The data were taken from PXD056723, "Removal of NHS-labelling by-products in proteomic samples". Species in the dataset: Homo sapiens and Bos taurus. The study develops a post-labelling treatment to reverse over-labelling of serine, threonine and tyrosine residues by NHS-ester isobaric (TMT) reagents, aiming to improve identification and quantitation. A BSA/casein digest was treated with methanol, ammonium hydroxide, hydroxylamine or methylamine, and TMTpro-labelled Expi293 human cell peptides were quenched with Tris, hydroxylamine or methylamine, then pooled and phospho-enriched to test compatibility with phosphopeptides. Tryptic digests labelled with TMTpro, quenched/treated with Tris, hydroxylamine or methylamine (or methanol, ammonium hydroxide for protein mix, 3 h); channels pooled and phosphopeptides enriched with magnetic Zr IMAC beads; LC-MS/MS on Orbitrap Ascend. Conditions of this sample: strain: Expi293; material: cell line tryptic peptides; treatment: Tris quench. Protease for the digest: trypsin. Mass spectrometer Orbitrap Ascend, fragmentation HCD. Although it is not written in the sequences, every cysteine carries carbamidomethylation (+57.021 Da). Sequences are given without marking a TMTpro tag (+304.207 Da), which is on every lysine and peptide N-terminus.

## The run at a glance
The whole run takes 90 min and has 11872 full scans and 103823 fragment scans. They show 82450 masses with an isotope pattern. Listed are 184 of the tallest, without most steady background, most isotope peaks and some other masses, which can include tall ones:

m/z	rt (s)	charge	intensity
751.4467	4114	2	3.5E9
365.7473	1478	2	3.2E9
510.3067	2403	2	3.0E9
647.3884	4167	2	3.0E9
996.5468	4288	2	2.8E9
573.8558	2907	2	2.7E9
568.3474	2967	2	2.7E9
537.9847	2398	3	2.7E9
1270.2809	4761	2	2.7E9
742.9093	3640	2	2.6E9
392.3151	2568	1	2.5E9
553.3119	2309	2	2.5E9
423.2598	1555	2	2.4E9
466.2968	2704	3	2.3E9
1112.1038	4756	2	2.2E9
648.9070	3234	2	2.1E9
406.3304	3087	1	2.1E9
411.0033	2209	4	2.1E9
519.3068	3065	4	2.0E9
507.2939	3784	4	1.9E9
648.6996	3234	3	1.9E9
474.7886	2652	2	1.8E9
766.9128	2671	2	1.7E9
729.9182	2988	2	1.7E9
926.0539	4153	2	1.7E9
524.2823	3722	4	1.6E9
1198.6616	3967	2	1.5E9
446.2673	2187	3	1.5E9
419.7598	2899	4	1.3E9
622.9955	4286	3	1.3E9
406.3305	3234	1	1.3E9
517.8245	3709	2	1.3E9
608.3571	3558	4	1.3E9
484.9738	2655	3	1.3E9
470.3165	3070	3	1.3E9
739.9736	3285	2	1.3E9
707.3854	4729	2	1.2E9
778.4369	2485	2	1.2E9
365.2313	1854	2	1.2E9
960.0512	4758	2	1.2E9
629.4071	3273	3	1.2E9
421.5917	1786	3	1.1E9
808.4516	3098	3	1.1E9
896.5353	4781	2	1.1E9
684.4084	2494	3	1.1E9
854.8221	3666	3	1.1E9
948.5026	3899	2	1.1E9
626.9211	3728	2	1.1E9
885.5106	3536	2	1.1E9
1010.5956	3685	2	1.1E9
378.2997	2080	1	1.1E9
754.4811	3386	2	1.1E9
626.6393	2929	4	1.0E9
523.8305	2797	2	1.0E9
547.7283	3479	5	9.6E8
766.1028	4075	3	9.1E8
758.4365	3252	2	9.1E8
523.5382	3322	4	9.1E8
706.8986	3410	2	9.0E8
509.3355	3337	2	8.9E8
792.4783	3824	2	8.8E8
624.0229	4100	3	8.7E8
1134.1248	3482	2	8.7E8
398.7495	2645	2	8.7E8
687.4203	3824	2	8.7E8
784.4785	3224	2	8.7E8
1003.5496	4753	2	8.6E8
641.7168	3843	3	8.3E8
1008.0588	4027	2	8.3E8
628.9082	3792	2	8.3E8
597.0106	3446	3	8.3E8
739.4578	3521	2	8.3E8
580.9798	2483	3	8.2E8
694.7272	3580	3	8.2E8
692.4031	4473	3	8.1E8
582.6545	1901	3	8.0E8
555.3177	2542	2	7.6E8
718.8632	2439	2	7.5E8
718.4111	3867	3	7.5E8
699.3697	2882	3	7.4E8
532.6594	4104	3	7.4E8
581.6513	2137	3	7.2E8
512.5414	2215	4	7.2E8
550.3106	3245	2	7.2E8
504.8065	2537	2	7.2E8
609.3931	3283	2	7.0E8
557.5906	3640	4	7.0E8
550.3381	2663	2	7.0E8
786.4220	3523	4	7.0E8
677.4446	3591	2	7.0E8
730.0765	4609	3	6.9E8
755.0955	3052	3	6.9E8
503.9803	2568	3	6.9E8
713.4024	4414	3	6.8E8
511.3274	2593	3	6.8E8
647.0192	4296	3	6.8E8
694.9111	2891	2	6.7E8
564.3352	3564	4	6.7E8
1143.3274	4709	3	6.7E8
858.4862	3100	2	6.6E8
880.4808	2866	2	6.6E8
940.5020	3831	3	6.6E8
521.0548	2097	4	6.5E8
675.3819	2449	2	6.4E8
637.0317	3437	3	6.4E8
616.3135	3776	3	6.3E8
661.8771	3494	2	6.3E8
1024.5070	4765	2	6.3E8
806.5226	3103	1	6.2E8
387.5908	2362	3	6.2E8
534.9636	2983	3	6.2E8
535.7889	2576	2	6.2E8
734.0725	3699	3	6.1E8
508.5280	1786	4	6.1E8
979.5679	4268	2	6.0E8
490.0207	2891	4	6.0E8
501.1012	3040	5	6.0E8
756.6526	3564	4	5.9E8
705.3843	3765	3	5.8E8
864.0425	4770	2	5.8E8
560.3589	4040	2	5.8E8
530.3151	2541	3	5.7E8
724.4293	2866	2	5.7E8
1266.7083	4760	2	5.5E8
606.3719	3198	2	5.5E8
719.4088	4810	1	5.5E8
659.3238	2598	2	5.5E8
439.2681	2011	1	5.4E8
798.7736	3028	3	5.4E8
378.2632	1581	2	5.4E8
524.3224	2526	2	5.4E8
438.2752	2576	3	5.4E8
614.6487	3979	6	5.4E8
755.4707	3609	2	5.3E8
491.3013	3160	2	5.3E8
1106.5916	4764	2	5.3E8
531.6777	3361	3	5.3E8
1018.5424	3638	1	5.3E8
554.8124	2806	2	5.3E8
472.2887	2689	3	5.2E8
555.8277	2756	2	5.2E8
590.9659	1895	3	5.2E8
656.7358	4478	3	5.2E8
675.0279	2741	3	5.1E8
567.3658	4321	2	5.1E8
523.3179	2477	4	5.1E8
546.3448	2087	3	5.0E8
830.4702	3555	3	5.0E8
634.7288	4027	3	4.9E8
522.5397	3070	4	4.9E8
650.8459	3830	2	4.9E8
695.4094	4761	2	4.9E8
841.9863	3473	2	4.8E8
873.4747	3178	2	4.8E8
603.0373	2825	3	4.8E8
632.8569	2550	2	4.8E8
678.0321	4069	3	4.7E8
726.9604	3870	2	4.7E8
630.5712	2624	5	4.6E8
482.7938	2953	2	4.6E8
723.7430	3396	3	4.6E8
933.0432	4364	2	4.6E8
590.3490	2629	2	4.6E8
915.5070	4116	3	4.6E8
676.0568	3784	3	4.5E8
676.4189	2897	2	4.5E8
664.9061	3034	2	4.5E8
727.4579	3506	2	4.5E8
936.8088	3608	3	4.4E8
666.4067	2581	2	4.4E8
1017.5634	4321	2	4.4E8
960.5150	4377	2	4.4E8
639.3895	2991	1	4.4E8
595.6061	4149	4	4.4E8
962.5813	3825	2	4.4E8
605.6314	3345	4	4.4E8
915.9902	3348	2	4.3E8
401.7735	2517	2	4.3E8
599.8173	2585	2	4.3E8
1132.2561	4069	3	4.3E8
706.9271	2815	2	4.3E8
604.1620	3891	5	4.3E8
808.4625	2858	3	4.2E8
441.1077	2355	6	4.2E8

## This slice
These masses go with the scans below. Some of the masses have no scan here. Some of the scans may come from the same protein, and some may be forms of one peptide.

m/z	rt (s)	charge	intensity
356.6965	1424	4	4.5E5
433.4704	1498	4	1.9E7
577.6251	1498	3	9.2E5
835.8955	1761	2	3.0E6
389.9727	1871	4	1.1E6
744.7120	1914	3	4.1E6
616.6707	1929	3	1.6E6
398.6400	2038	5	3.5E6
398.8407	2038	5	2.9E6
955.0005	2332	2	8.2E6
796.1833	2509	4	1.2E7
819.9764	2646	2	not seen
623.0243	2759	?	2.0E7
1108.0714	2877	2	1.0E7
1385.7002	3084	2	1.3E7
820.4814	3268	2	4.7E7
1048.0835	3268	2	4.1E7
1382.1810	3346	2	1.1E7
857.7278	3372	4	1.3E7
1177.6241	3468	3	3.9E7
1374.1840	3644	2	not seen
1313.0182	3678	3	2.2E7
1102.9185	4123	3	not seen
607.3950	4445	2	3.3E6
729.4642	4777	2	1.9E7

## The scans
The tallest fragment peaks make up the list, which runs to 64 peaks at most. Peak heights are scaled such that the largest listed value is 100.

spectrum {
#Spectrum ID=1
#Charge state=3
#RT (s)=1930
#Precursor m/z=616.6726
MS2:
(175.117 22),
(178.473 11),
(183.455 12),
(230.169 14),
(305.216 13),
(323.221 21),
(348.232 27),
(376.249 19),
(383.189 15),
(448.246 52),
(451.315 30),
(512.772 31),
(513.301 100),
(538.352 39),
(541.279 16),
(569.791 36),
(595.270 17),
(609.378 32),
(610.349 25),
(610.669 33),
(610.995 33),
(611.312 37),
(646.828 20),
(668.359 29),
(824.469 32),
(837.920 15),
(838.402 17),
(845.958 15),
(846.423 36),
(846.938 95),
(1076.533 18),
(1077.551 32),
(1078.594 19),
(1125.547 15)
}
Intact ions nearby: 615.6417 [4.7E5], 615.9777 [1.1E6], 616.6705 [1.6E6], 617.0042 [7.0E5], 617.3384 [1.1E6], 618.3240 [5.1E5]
Peptide: AHPLGDEGGTASK
Match confidence: 0.99
Source protein: UPF0488 protein C8orf33 (C8orf33, Q9H7E9)
Assignments:
  376.249 b1
  383.189 int. PLGD
  448.246 b6^2
  451.315 y1
  512.772 b7^2
  513.301 b2
  538.352 y2
  541.279 b8^2
  569.791 b9^2
  609.378 y3
  610.349 b3
  610.669 p-H2O^3
  610.995 p-NH3^3
  611.312 b10-H2O^2
  646.828 b11-H2O^2
  668.359 y11^2
  824.469 y6
  1125.547 y9

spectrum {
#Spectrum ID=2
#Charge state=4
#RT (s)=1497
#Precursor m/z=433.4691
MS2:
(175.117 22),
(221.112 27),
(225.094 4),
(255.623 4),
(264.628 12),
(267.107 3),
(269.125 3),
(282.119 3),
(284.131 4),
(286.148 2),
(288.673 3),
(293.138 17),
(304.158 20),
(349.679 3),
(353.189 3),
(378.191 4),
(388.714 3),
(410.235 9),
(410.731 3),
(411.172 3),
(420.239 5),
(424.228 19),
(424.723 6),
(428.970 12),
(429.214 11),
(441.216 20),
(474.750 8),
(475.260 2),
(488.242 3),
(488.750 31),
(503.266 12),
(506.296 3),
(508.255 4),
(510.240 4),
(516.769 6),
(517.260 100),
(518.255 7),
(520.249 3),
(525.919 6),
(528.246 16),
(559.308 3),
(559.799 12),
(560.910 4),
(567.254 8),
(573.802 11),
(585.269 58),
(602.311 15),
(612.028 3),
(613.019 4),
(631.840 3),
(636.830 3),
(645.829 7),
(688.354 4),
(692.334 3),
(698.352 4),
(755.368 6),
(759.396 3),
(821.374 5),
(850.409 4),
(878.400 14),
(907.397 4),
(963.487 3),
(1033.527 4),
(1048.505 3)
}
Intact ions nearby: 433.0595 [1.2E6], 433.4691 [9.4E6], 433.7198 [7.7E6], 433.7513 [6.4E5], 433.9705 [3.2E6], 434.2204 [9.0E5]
Peptide: DREAAEGLGSHER
Match confidence: 0.99
Source protein: Calpain-2 catalytic subunit (CAPN2, Q27971, Bos taurus)
Assignments:
  175.117 y1
  221.112 y3^2
  255.623 y4-H2O^2
  264.628 y4^2
  267.107 int. HE
  282.119 int. GSH
  284.131 y5-H2O^2
  286.148 y2-H2O
  288.673 b2^2
  293.138 y5^2
  304.158 y2
  349.679 y6^2
  353.189 b3^2
  378.191 y7^2
  388.714 b4^2
  420.239 b1
  424.228 b5^2
  428.970 p-H2O^4
  429.214 p-NH3^4
  441.216 y3
  488.750 b6^2
  508.255 b7-H2O^2
  510.240 y4-H2O
  517.260 b7^2
  528.246 y4
  559.308 b2-NH3
  567.254 y5-H2O
  573.802 b8^2
  585.269 y5
  602.311 b9^2
  636.830 b10-H2O^2
  645.829 b10^2
  688.354 b3-NH3
  698.352 y6
  755.368 y7
  759.396 b4-NH3

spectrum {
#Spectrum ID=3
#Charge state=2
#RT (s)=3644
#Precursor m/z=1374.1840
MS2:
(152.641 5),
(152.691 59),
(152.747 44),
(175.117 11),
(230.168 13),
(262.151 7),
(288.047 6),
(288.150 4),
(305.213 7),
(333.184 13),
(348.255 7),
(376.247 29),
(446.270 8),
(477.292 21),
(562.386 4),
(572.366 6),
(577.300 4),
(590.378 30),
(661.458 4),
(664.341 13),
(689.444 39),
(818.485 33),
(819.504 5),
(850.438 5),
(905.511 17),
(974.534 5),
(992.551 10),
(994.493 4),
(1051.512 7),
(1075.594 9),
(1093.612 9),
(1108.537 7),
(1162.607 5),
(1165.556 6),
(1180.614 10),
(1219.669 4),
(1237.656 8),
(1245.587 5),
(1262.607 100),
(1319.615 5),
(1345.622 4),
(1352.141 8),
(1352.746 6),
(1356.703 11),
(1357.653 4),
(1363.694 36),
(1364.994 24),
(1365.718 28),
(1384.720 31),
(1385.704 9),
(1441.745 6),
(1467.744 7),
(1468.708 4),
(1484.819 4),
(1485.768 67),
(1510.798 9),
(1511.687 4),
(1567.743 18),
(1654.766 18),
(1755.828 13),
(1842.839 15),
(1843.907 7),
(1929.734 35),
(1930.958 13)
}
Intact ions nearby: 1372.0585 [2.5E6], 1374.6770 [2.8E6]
Peptide: ATLVESSTSGFTPGGGGSSVSMIASR
Match confidence: 0.99
Source protein: Nuclear autoantigenic sperm protein (NASP, P49321)
Assignments:
  175.117 y1
  262.151 y2
  305.213 intact tag
  333.184 y3
  348.255 a1
  376.247 b1
  446.270 y4
  477.292 b2
  562.386 a3
  572.366 b3-H2O
  577.300 y5
  590.378 b3
  664.341 y6
  689.444 b4
  818.485 b5
  850.438 y8
  905.511 b6
  974.534 b7-H2O
  992.551 b7
  994.493 y10
  1051.512 y11
  1075.594 b8-H2O
  1093.612 b8
  1108.537 y12
  1162.607 b9-H2O
  1165.556 y13
  1180.614 b9
  1237.656 b10
  1245.587 y14-NH3
  1262.607 y14
  1345.622 y15-H2O
  1384.720 b11
  1467.744 b12-H2O
  1485.768 b12
  1567.743 y17
  1654.766 y18
  1755.828 y19
  1842.839 y20

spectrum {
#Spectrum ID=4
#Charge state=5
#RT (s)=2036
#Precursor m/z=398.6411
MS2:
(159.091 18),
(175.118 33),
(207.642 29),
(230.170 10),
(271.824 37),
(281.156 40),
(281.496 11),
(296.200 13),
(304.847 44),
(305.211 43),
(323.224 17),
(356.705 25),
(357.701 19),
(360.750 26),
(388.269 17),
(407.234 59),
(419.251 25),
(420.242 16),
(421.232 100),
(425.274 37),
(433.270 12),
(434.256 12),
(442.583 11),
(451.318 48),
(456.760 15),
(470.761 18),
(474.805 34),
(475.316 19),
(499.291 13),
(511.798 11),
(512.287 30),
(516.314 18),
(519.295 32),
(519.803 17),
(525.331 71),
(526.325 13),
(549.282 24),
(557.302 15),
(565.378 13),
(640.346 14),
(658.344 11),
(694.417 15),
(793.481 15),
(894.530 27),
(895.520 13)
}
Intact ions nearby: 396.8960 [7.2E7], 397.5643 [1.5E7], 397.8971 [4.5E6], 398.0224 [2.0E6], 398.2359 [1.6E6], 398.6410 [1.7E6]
Peptide: HRNEVTVELRK
Match confidence: 0.98
Source protein: Importin subunit alpha-4 (KPNA3, O00505)
Assignments:
  281.156 b4^3
  305.211 intact tag
  356.705 b3^2
  360.750 y3^2
  421.232 b4^2
  425.274 y4^2
  451.318 y1
  470.761 b5^2
  474.805 y5^2
  512.287 b6-H2O^2
  525.331 y6^2
  694.417 b3-H2O

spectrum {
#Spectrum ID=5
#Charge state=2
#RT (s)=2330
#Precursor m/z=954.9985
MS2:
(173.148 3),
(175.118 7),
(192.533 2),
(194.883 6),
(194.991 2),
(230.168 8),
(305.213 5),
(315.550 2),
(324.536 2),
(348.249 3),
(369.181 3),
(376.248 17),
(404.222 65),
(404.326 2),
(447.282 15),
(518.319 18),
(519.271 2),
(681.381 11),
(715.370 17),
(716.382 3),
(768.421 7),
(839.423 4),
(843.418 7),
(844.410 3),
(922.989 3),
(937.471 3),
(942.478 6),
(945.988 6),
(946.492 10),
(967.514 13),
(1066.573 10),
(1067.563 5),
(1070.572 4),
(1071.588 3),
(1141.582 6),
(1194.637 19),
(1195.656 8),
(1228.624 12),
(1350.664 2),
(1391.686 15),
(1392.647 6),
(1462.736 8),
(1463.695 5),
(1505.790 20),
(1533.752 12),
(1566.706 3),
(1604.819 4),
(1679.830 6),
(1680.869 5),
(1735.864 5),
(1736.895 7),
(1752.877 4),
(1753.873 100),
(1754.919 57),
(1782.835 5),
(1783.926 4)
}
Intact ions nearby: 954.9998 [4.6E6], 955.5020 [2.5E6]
Peptide: AAAYSAQVQPVDGATR
Match confidence: 0.99
Source protein: UPF0488 protein C8orf33 (C8orf33, Q9H7E9)
Assignments:
  175.118 y1
  305.213 intact tag
  348.249 a1
  376.248 b1
  404.222 y4
  447.282 b2
  518.319 b3
  681.381 b4
  715.370 y7
  768.421 b5
  843.418 y8
  942.478 y9
  945.988 p-H2O^2
  946.492 p-NH3^2
  967.514 b7
  1066.573 b8
  1070.572 y10
  1141.582 y11
  1194.637 b9
  1228.624 y12
  1391.686 y13
  1462.736 y14
  1505.790 b12
  1533.752 y15

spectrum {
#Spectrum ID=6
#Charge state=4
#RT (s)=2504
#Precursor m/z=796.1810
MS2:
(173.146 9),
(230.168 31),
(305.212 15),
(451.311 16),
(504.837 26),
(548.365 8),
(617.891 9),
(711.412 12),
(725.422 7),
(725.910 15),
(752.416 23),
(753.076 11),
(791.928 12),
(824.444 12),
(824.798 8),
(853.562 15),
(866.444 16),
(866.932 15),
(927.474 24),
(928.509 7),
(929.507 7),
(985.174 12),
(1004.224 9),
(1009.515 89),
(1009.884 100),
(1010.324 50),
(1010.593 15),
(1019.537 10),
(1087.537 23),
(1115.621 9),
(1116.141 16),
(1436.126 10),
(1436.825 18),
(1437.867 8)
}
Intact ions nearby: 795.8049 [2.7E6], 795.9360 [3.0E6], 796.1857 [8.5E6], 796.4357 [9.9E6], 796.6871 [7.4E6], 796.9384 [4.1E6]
Peptide: SLAKPETDKEQDSEMEK
Match confidence: 0.90
Source protein: Nuclear autoantigenic sperm protein (NASP, P49321)
Assignments:
  305.212 intact tag
  451.311 y1
  504.837 b4^2
  548.365 a3
  617.891 b6^2
  711.412 y3
  725.910 b8^2
  752.416 b12^3
  791.928 p-NH3^4
  824.444 b14^3
  866.444 y9^2
  927.474 y5
  1087.537 y13^2

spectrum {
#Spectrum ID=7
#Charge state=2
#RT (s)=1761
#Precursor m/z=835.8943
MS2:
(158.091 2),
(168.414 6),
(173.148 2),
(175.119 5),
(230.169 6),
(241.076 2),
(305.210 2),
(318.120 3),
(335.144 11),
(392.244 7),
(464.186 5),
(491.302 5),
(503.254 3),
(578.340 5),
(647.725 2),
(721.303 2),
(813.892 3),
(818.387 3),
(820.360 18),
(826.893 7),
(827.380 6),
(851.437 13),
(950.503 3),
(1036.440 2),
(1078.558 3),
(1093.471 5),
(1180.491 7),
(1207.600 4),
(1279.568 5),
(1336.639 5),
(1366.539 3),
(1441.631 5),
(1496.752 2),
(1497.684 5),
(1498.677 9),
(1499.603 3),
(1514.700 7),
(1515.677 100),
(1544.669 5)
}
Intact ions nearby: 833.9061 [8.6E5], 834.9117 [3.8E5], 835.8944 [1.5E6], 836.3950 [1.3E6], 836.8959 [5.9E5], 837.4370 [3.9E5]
Peptide: SVSGTDVQEECR
Match confidence: 0.99
Source protein: Nuclear autoantigenic sperm protein (NASP, P49321)
Assignments:
  158.091 y1-NH3
  175.119 y1
  305.210 intact tag
  318.120 y2-NH3
  335.144 y2
  392.244 b1
  464.186 y3
  491.302 b2
  578.340 b3
  721.303 y5
  820.360 y6
  826.893 p-H2O^2
  827.380 p-NH3^2
  851.437 b6
  950.503 b7
  1036.440 y8
  1078.558 b8
  1093.471 y9
  1180.491 y10
  1207.600 b9
  1279.568 y11
  1336.639 b10

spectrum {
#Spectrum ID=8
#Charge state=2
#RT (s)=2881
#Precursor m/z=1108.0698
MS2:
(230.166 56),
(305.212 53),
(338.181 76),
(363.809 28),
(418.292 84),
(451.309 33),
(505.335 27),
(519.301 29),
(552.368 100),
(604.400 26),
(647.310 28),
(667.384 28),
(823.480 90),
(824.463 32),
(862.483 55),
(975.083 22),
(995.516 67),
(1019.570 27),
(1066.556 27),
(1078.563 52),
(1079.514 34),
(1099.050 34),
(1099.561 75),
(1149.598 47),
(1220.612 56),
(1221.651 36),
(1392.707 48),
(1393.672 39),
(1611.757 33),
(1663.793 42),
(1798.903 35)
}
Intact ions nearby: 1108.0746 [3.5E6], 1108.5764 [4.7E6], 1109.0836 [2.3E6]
Peptide: LSVEESEAAGDGVDTK
Match confidence: 0.99
Source protein: Nuclear autoantigenic sperm protein (NASP, P49321)
Assignments:
  305.212 intact tag
  418.292 b1
  505.335 b2
  552.368 y2
  604.400 b3
  667.384 y3
  823.480 y5
  862.483 b5
  995.516 y7
  1066.556 y8
  1078.563 b7
  1099.561 p-NH3^2
  1149.598 b8
  1220.612 b9
  1392.707 b11
  1611.757 y13
  1663.793 b14

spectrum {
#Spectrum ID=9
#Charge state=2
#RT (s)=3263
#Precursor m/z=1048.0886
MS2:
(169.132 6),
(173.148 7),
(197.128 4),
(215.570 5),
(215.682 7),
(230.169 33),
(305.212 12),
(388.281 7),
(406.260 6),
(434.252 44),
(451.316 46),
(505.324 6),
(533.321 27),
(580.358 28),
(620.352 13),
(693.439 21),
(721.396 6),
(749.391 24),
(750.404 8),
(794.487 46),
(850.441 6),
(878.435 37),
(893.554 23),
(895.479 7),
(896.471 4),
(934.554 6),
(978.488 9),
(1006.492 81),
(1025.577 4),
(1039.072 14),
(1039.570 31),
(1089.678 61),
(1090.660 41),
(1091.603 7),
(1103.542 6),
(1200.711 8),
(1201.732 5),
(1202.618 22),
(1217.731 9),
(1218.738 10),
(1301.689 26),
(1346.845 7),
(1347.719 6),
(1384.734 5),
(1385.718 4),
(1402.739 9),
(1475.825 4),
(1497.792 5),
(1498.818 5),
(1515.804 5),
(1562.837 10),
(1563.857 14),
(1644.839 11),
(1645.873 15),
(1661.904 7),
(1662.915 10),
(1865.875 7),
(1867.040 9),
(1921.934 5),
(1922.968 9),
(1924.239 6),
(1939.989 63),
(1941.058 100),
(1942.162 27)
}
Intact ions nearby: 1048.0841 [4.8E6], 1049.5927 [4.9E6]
Peptide: EVSEEQPVVTLEK
Match confidence: 0.99
Source protein: Nuclear autoantigenic sperm protein (NASP, P49321)
Assignments:
  169.132 int. PV-CO
  197.128 int. PV
  305.212 intact tag
  406.260 a1
  434.252 b1
  451.316 y1
  505.324 a2
  533.321 b2
  580.358 y2
  620.352 b3
  693.439 y3
  721.396 a4
  749.391 b4
  794.487 y4
  850.441 a5
  878.435 b5
  893.554 y5
  1006.492 b6
  1039.072 p-H2O^2
  1039.570 p-NH3^2
  1089.678 y7
  1103.542 b7
  1200.711 y8-NH3
  1202.618 b8
  1217.731 y8
  1218.738 y8 isotope
  1301.689 b9
  1384.734 b10-H2O
  1385.718 b10-NH3
  1402.739 b10
  1475.825 y10
  1497.792 b11-H2O
  1515.804 b11
  1562.837 y11
  1644.839 b12
  1661.904 y12
  1662.915 y12 isotope

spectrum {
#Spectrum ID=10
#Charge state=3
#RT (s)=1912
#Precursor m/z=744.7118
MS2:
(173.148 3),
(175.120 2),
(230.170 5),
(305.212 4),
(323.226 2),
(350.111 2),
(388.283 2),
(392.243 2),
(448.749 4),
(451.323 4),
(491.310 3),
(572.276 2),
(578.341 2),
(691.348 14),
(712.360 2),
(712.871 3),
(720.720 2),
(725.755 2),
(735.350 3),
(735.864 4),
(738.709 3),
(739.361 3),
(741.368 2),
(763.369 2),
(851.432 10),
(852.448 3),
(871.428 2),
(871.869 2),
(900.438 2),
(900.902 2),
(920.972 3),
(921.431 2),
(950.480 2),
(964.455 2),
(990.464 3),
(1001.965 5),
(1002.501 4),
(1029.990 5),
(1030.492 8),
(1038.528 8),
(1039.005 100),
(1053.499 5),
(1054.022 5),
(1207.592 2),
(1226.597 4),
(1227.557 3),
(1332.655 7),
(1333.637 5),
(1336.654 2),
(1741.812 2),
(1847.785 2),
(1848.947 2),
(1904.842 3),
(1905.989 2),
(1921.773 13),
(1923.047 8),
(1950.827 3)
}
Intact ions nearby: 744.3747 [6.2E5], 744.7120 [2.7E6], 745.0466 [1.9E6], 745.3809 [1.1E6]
Compared with scan 7, the neutral mass is about 561.34 Da heavier. The peaks in common include that scan's b1, b2, b3, b6, b9 and b10. Moved by the same mass: scan 7's y10 to 1741.812 (y12 here).
Peptide: SVSGTDVQEECREK
Match confidence: 0.99
Source protein: Nuclear autoantigenic sperm protein (NASP, P49321)
Assignments:
  305.212 intact tag
  392.243 b1
  448.749 y4^2
  451.323 y1
  491.310 b2
  578.341 b3
  691.348 y8^2
  738.709 p-H2O^3
  851.432 b6
  871.428 y12^2
  920.972 y13^2
  1207.592 b9
  1336.654 b10
  1741.812 y12

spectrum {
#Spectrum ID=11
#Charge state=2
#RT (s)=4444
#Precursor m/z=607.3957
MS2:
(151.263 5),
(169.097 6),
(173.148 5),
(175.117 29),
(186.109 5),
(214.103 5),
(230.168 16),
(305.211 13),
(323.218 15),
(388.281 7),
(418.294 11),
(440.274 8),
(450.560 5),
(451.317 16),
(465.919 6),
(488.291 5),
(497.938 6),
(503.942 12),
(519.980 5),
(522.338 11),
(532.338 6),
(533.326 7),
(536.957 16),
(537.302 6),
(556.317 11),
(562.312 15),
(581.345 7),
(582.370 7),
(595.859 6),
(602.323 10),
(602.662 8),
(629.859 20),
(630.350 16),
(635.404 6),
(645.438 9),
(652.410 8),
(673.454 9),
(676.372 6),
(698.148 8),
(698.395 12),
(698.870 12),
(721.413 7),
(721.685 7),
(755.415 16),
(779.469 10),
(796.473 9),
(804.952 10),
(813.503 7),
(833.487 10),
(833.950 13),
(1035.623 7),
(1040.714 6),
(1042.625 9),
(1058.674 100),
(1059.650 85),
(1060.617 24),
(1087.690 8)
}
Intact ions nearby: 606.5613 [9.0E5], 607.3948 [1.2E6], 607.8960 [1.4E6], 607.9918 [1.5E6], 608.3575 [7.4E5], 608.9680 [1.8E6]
Peptide: LNIPAILR
Match confidence: 0.70
Alternatives: something else 0.30
Source protein: PHD finger protein 14 (PHF14, O94880), if the peptide is right
Assignments:
  175.117 y1
  305.211 intact tag
  418.294 b1
  532.338 b2
  779.469 y7-NH3
  796.473 b5-NH3
  813.503 b5

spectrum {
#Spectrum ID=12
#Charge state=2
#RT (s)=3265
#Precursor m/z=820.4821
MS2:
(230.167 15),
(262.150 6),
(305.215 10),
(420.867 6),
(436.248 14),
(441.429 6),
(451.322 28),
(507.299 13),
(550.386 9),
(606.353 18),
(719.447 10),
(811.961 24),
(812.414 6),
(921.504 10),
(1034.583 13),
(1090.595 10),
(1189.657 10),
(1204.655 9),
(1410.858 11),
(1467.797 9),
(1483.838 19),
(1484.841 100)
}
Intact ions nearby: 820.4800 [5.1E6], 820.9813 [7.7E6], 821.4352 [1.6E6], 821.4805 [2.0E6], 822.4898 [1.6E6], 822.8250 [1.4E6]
Peptide: MAVLNEQVK
Match confidence: 0.99
Source protein: Nuclear autoantigenic sperm protein (NASP, P49321)
Assignments:
  305.215 intact tag
  436.248 b1
  451.322 y1
  507.299 b2
  550.386 y2
  606.353 b3
  719.447 b4
  811.961 p-NH3^2
  1090.595 b7
  1189.657 b8

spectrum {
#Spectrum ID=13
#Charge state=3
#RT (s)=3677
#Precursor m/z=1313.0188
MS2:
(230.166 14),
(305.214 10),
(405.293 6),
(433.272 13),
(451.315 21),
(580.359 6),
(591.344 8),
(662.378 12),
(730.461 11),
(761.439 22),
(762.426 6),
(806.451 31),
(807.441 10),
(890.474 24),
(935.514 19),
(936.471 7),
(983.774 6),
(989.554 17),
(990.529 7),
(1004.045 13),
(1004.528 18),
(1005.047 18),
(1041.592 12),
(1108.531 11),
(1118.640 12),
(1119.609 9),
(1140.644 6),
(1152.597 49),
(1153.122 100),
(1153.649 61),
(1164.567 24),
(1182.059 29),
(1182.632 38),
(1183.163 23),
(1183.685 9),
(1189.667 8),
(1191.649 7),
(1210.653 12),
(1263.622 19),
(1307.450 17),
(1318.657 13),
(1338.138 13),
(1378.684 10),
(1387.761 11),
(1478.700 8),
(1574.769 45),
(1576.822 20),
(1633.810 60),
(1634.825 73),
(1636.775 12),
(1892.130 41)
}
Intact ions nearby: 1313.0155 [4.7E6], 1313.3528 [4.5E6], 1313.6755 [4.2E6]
Peptide: QGTAVEVEAESLDPTVKPVDVGGDEPEEK
Match confidence: 0.99
Source protein: Nuclear autoantigenic sperm protein (NASP, P49321)
Assignments:
  305.214 intact tag
  433.272 b1
  451.315 y1
  580.359 y2
  591.344 b3
  662.378 b4
  761.439 b5
  806.451 y4
  890.474 b6
  935.514 y5
  989.554 b7
  1004.045 y13^2
  1164.567 y8
  1263.622 y9
  1318.657 b10
  1378.684 y10
  1574.769 y12
  1633.810 b13
  1634.825 b13 isotope

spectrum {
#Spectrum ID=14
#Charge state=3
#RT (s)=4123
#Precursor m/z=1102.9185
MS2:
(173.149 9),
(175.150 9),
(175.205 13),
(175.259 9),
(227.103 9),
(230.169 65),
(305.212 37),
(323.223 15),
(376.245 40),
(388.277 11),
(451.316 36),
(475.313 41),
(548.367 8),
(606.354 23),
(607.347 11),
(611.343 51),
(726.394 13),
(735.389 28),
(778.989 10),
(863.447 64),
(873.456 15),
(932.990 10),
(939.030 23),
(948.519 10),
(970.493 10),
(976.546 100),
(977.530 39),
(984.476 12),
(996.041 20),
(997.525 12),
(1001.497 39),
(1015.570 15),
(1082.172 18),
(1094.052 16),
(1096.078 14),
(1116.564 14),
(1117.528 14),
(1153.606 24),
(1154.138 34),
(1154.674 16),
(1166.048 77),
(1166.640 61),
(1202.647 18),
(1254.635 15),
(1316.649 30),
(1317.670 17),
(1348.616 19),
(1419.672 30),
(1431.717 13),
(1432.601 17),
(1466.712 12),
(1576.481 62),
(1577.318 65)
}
Peptide: AVMEQIPEIQKDSLDQFDCK
Match confidence: 0.99
Source protein: Exportin-5 (XPO5, Q9HAV4)
Assignments:
  305.212 intact tag
  376.245 b1
  451.316 y1
  475.313 b2
  606.354 b3
  611.343 y2
  735.389 b4
  863.447 b5
  873.456 y4
  976.546 b6
  984.476 y5-NH3
  996.041 b12^2
  1001.497 y5
  1015.570 int. PEIQKD
  1153.606 b15^2
  1202.647 b8
  1316.649 y8

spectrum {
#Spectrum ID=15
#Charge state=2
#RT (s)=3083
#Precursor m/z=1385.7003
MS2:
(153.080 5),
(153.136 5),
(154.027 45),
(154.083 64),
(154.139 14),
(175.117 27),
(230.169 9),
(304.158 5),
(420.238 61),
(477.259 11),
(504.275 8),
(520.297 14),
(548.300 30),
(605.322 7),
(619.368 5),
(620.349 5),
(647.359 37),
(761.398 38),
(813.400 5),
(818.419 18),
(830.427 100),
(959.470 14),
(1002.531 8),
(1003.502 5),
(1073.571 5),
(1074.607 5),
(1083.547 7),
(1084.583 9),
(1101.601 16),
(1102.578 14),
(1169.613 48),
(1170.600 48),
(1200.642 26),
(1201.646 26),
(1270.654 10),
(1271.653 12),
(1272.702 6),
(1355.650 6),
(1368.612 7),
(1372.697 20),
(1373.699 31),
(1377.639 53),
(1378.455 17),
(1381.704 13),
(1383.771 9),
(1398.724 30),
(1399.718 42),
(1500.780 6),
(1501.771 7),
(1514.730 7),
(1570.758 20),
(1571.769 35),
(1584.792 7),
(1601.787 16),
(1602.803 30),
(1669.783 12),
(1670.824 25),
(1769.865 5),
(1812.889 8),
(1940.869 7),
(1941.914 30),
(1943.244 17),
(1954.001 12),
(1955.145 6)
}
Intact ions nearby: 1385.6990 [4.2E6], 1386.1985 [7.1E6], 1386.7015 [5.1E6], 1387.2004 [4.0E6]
Peptide: DGAVNGPSVVGDQTPIEPQTSIER
Match confidence: 0.99
Source protein: Nuclear autoantigenic sperm protein (NASP, P49321)
Assignments:
  175.117 y1
  304.158 y2
  420.238 b1
  477.259 b2
  504.275 y4
  520.297 a3
  548.300 b3
  605.322 y5
  619.368 a4
  647.359 b4
  761.398 b5
  813.400 y7-NH3
  818.419 b6
  830.427 y7
  959.470 y8
  1002.531 b8
  1083.547 b9-H2O
  1101.601 b9
  1169.613 y10
  1200.642 b10
  1201.646 b10 isotope
  1270.654 y11
  1271.653 y11 isotope
  1355.650 b12-NH3
  1372.697 b12
  1373.699 b12 isotope
  1381.704 y12-NH3
  1398.724 y12
  1399.718 y12 isotope
  1500.780 b13
  1501.771 b13 isotope
  1570.758 y14
  1571.769 y14 isotope
  1584.792 b14-NH3
  1601.787 b14
  1602.803 b14 isotope

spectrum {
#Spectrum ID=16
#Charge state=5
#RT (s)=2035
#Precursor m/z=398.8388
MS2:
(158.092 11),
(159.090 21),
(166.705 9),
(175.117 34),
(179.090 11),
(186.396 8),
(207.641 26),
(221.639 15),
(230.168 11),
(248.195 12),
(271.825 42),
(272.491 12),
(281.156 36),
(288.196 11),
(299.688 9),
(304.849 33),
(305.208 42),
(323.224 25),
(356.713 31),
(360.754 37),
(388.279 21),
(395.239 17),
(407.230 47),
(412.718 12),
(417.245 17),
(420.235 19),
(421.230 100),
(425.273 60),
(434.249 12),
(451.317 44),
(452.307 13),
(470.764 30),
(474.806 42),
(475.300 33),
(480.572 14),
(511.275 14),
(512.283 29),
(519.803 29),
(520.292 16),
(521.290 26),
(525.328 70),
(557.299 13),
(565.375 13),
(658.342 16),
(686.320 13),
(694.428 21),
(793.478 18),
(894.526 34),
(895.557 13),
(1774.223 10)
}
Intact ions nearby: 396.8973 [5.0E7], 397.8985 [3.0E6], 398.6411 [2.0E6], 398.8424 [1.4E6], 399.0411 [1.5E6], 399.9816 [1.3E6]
Peptide: HRNEVTVELRK at M+1
Match confidence: 0.99
Source protein: Importin subunit alpha-4 (KPNA3, O00505)
Assignments:
  221.639 b1^2
  281.156 b4^3
  299.688 b2^2
  356.713 b3^2
  360.754 y3^2
  395.239 p-NH3^5
  412.718 b4-NH3^2
  421.230 b4^2
  425.273 y4^2
  451.317 y1
  470.764 b5^2
  474.806 y5^2
  512.283 b6-H2O^2
  521.290 b6^2
  525.328 y6^2

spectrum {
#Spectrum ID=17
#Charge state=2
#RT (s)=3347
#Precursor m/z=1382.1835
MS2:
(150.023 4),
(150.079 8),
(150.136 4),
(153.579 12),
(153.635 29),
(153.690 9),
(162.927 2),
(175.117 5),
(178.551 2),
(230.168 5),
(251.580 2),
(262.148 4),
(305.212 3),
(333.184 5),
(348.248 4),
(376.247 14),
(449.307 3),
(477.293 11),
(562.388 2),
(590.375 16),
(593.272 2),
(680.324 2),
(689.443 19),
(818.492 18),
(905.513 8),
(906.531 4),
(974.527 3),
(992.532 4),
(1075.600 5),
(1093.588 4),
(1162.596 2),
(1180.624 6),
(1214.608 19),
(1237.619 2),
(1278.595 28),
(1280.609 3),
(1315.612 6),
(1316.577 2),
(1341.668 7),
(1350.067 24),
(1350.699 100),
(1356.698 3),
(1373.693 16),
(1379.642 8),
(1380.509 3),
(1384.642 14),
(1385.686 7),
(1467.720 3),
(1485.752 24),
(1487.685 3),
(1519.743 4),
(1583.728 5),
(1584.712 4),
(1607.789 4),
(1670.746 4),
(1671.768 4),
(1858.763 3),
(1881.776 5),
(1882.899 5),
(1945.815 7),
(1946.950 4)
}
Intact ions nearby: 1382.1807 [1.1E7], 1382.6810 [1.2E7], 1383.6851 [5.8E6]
Relative to scan 3, this peptide measures about 16.00 Da heavier. Shared peaks include scan 3's b5, b6, b8, b9, b12, y1, y2 and y3. Moved by the same mass: that scan's y14 to 1278.595, y17 to 1583.728, y18 to 1670.746.
Peptide: ATLVESSTSGFTPGGGGSSVSM[Oxidation]IASR
Match confidence: 0.99
Source protein: Nuclear autoantigenic sperm protein (NASP, P49321)
Assignments:
  175.117 y1
  262.148 y2
  305.212 intact tag
  333.184 y3
  376.247 b1
  477.293 b2
  590.375 b3
  689.443 b4
  818.492 b5
  905.513 b6
  974.527 b7-H2O
  1093.588 b8
  1180.624 b9
  1278.595 y14
  1379.642 y15
  1485.752 b12
  1583.728 y17
  1670.746 y18

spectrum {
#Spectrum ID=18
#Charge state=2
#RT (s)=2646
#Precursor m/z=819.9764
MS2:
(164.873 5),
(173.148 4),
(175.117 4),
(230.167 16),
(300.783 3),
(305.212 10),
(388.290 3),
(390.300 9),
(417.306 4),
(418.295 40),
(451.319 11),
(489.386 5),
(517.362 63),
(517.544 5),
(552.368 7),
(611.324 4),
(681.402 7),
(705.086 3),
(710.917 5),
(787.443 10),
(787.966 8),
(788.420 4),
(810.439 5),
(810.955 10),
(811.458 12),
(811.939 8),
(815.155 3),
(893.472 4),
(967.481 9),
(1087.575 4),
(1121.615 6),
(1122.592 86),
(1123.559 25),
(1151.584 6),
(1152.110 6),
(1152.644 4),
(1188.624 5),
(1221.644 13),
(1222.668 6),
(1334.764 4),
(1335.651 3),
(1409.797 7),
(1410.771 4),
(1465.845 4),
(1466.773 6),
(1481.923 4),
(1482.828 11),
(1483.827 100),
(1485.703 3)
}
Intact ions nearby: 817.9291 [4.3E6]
Peptide: LVPSQEETK
Match confidence: 0.99
Source protein: Nuclear autoantigenic sperm protein (NASP, P49321)
Assignments:
  305.212 intact tag
  390.300 a1
  418.295 b1
  451.319 y1
  517.362 b2
  552.368 y2
  611.324 y8^2
  681.402 y3
  810.439 y4
  810.955 p-H2O^2
  811.458 p-NH3^2
  1087.575 b7
  1122.592 y7
  1188.624 b8
  1221.644 y8

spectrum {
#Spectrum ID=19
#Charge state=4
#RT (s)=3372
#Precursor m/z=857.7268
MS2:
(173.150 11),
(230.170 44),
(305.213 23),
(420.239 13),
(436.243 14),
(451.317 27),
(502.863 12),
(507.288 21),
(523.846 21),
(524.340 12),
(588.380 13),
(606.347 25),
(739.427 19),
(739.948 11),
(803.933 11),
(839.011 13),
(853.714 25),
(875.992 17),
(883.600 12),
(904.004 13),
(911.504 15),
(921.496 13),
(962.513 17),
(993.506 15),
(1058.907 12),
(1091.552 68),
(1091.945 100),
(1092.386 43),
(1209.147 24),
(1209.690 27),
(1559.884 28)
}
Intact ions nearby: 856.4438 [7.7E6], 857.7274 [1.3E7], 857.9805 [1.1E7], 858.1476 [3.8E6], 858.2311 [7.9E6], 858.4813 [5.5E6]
Relative to scan 12, the neutral mass is about 1787.93 Da heavier. Recurring here: scan 12's b2, b3 and y1.
Peptide: MAVLNEQVKEAEGSSAEYKK
Match confidence: 0.90
Source protein: Nuclear autoantigenic sperm protein (NASP, P49321)
Assignments:
  305.213 intact tag
  451.317 y1
  507.288 b2
  523.846 y3^2
  606.347 b3
  739.427 y8^2
  803.933 y9^2
  875.992 b10^2
  883.600 y2
  904.004 y11^2
  911.504 b11^2
  962.513 b6

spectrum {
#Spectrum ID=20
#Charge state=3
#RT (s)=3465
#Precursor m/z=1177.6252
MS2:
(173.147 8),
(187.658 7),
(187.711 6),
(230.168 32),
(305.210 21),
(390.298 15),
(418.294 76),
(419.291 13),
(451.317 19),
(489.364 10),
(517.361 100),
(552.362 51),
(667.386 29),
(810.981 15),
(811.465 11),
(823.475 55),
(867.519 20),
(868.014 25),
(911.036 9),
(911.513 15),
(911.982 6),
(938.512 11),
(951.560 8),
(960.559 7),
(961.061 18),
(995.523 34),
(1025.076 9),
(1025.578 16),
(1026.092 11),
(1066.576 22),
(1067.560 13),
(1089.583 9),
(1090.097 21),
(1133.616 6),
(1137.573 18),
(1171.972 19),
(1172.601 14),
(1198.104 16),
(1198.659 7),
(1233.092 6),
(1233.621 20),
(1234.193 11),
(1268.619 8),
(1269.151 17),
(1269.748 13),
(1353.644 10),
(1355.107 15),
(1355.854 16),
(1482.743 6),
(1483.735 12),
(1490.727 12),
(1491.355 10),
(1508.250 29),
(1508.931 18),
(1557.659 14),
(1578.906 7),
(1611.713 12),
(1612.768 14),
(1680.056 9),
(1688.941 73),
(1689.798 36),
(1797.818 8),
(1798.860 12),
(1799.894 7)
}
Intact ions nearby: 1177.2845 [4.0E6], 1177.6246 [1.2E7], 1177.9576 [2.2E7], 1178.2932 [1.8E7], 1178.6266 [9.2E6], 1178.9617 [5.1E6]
Compared with scan 8, the neutral mass is about 1315.73 Da heavier. Shared peaks include that scan's b1, y2, y3, y5, y7 and y8.
Peptide: LVPSQEETKLSVEESEAAGDGVDTK
Match confidence: 0.99
Source protein: Nuclear autoantigenic sperm protein (NASP, P49321)
Assignments:
  305.210 intact tag
  390.298 a1
  418.294 b1
  451.317 y1
  489.364 a2
  517.361 b2
  552.362 y2
  667.386 y3
  810.981 b9^2
  823.475 y5
  867.519 b10^2
  868.014 b10^2 isotope
  911.036 b11^2
  938.512 y6
  951.560 b12-H2O^2
  960.559 b12^2
  995.523 y7
  1025.076 b13^2
  1025.578 b13^2 isotope
  1066.576 y8
  1089.583 b14^2
  1171.972 p-NH3^3
  1353.644 y11
  1482.743 y12
  1797.818 y15

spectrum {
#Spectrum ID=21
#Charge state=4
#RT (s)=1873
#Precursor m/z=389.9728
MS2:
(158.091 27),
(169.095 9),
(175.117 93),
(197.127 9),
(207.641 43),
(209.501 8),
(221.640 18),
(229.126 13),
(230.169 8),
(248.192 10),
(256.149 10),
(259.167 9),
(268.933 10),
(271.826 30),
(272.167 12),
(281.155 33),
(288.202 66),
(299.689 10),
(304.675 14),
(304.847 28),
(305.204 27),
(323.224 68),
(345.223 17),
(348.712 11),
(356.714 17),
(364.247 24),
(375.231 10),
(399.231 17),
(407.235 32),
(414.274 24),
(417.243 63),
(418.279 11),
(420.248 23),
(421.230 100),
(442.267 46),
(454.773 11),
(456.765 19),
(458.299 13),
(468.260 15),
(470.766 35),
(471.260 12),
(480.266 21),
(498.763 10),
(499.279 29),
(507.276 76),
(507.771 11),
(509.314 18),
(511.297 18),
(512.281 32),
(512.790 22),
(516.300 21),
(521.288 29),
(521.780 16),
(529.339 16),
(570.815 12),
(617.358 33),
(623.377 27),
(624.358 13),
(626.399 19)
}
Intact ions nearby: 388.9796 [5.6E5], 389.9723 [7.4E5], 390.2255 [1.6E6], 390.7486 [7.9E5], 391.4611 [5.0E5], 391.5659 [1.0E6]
Against scan 4, the neutral mass is about 432.31 Da lighter. Recurring here: scan 4's b3^2, b4^2, b4^3 and b5^2.
Peptide: HRNEVTVELR
Match confidence: 0.99
Source protein: Importin subunit alpha-4 (KPNA3, O00505)
Assignments:
  158.091 y1-NH3
  175.117 y1
  221.640 b1^2
  281.155 b4^3
  288.202 y2
  299.689 b2^2
  356.714 b3^2
  399.231 y3-H2O
  414.274 a1
  417.243 y3
  421.230 b4^2
  442.267 b1
  470.766 b5^2
  471.260 y8-H2O^2
  480.266 y8^2
  499.279 y4-NH3
  512.281 b6-H2O^2
  521.288 b6^2
  570.815 b7^2
  617.358 y5

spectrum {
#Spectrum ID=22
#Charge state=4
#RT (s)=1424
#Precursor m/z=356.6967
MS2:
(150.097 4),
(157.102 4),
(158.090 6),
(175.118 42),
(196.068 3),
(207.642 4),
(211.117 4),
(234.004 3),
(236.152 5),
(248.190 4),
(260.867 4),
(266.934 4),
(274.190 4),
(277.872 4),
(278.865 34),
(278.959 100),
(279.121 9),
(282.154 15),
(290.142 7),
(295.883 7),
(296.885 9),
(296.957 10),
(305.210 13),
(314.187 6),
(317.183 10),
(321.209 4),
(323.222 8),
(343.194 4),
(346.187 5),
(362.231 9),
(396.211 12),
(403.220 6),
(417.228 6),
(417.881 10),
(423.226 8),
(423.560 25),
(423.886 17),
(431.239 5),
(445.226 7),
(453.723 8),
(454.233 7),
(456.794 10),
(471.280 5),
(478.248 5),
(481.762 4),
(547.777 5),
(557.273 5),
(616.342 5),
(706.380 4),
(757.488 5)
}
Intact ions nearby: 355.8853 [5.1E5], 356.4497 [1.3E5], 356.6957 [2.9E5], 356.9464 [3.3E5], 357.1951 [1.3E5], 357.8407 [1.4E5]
Peptide: GRDVETMRR
Match confidence: 0.99
Source protein: Importin subunit alpha-4 (KPNA3, O00505)
Assignments:
  158.090 y1-NH3
  175.118 y1
  282.154 y4^2
  305.210 intact tag
  314.187 y2-NH3
  317.183 b3^2
  362.231 b1
  396.211 y6^2
  417.228 b8^3
  431.239 b5^2
  445.226 y3-NH3
  453.723 y7^2
  481.762 b6^2

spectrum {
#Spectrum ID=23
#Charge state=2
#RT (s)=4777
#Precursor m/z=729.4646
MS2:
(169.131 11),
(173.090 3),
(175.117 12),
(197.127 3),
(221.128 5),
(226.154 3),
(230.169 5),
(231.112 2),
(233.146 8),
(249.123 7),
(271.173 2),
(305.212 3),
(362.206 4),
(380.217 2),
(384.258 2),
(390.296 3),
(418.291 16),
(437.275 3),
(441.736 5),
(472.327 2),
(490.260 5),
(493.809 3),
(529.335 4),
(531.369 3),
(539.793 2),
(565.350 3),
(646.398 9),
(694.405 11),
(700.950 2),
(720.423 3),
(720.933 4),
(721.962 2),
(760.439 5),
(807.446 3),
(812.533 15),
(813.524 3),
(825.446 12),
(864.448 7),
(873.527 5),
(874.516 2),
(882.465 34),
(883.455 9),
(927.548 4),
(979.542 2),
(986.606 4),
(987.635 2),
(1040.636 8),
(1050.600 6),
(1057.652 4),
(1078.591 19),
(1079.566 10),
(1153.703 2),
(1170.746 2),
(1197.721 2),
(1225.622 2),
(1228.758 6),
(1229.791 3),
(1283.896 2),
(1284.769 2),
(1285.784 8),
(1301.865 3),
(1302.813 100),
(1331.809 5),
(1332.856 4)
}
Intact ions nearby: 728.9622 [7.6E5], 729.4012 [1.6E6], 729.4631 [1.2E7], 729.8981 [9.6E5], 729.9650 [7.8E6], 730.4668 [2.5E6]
Peptide: LLDNLLALIR
Match confidence: 0.99
Source protein: Exportin-5 (XPO5, Q9HAV4)
Assignments:
  175.117 y1
  271.173 y2-NH3
  305.212 intact tag
  384.258 y3-NH3
  390.296 a1
  418.291 b1
  472.327 y4
  531.369 b2
  646.398 b3
  760.439 b4
  812.533 y7
  873.527 b5
  927.548 y8
  986.606 b6
  1040.636 y9
  1057.652 b7
  1153.703 b8-NH3
  1170.746 b8
Probably co-isolated: IFEMGPVFTL, charge 2, m/z 729.40; its peaks: y2 233.146, y3 380.217, b3 694.405, b4 825.446, b5 882.465

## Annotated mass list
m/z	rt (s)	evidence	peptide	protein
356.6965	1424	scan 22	GRDVETMRR	KPNA3
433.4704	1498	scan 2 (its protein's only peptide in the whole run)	DREAAEGLGSHER	CAPN2 (rests on one peptide)
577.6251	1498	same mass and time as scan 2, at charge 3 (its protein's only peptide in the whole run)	DREAAEGLGSHER	CAPN2 (rests on one peptide)
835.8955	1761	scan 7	SVSGTDVQEECR	NASP
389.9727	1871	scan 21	HRNEVTVELR	KPNA3
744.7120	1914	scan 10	SVSGTDVQEECREK	NASP
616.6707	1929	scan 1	AHPLGDEGGTASK	C8orf33
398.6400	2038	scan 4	HRNEVTVELRK	KPNA3
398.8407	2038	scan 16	HRNEVTVELRK at M+1	KPNA3
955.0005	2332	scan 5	AAAYSAQVQPVDGATR	C8orf33
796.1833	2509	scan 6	SLAKPETDKEQDSEMEK	NASP
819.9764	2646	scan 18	LVPSQEETK	NASP
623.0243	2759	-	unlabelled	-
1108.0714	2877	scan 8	LSVEESEAAGDGVDTK	NASP
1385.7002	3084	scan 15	DGAVNGPSVVGDQTPIEPQTSIER	NASP
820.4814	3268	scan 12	MAVLNEQVK	NASP
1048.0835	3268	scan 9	EVSEEQPVVTLEK	NASP
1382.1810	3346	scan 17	ATLVESSTSGFTPGGGGSSVSM[Oxidation]IASR	NASP
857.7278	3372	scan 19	MAVLNEQVKEAEGSSAEYKK	NASP
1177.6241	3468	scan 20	LVPSQEETKLSVEESEAAGDGVDTK	NASP
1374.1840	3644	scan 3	ATLVESSTSGFTPGGGGSSVSMIASR	NASP
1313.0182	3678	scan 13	QGTAVEVEAESLDPTVKPVDVGGDEPEEK	NASP
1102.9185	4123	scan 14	AVMEQIPEIQKDSLDQFDCK	XPO5
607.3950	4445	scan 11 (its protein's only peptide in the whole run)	LNIPAILR (uncertain)	PHF14, if the peptide is right (rests on one peptide)
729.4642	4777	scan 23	LLDNLLALIR	XPO5

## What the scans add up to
- Scans 1 and 5: 2 peptides of UPF0488 protein C8orf33 (C8orf33, Q9H7E9). These scans cover residues 57-69 and 183-198 of its 229 residues.
- Scans 3, 6, 7, 8, 9, 10, 12, 13, 15, 17, 18, 19 and 20: 12 peptides of Nuclear autoantigenic sperm protein (NASP, P49321). These scans cover residues 164-180, 244-257, 276-317, 377-400, 418-442, 618-637 and 672-697 of its 788 residues.
- Scans 4, 16, 21 and 22: 3 peptides of Importin subunit alpha-4 (KPNA3, O00505). These scans cover residues 19-38 of its 521 residues.
- Scans 14 and 23: 2 peptides of Exportin-5 (XPO5, Q9HAV4). These scans cover residues 772-781 and 1113-1132 of its 1204 residues.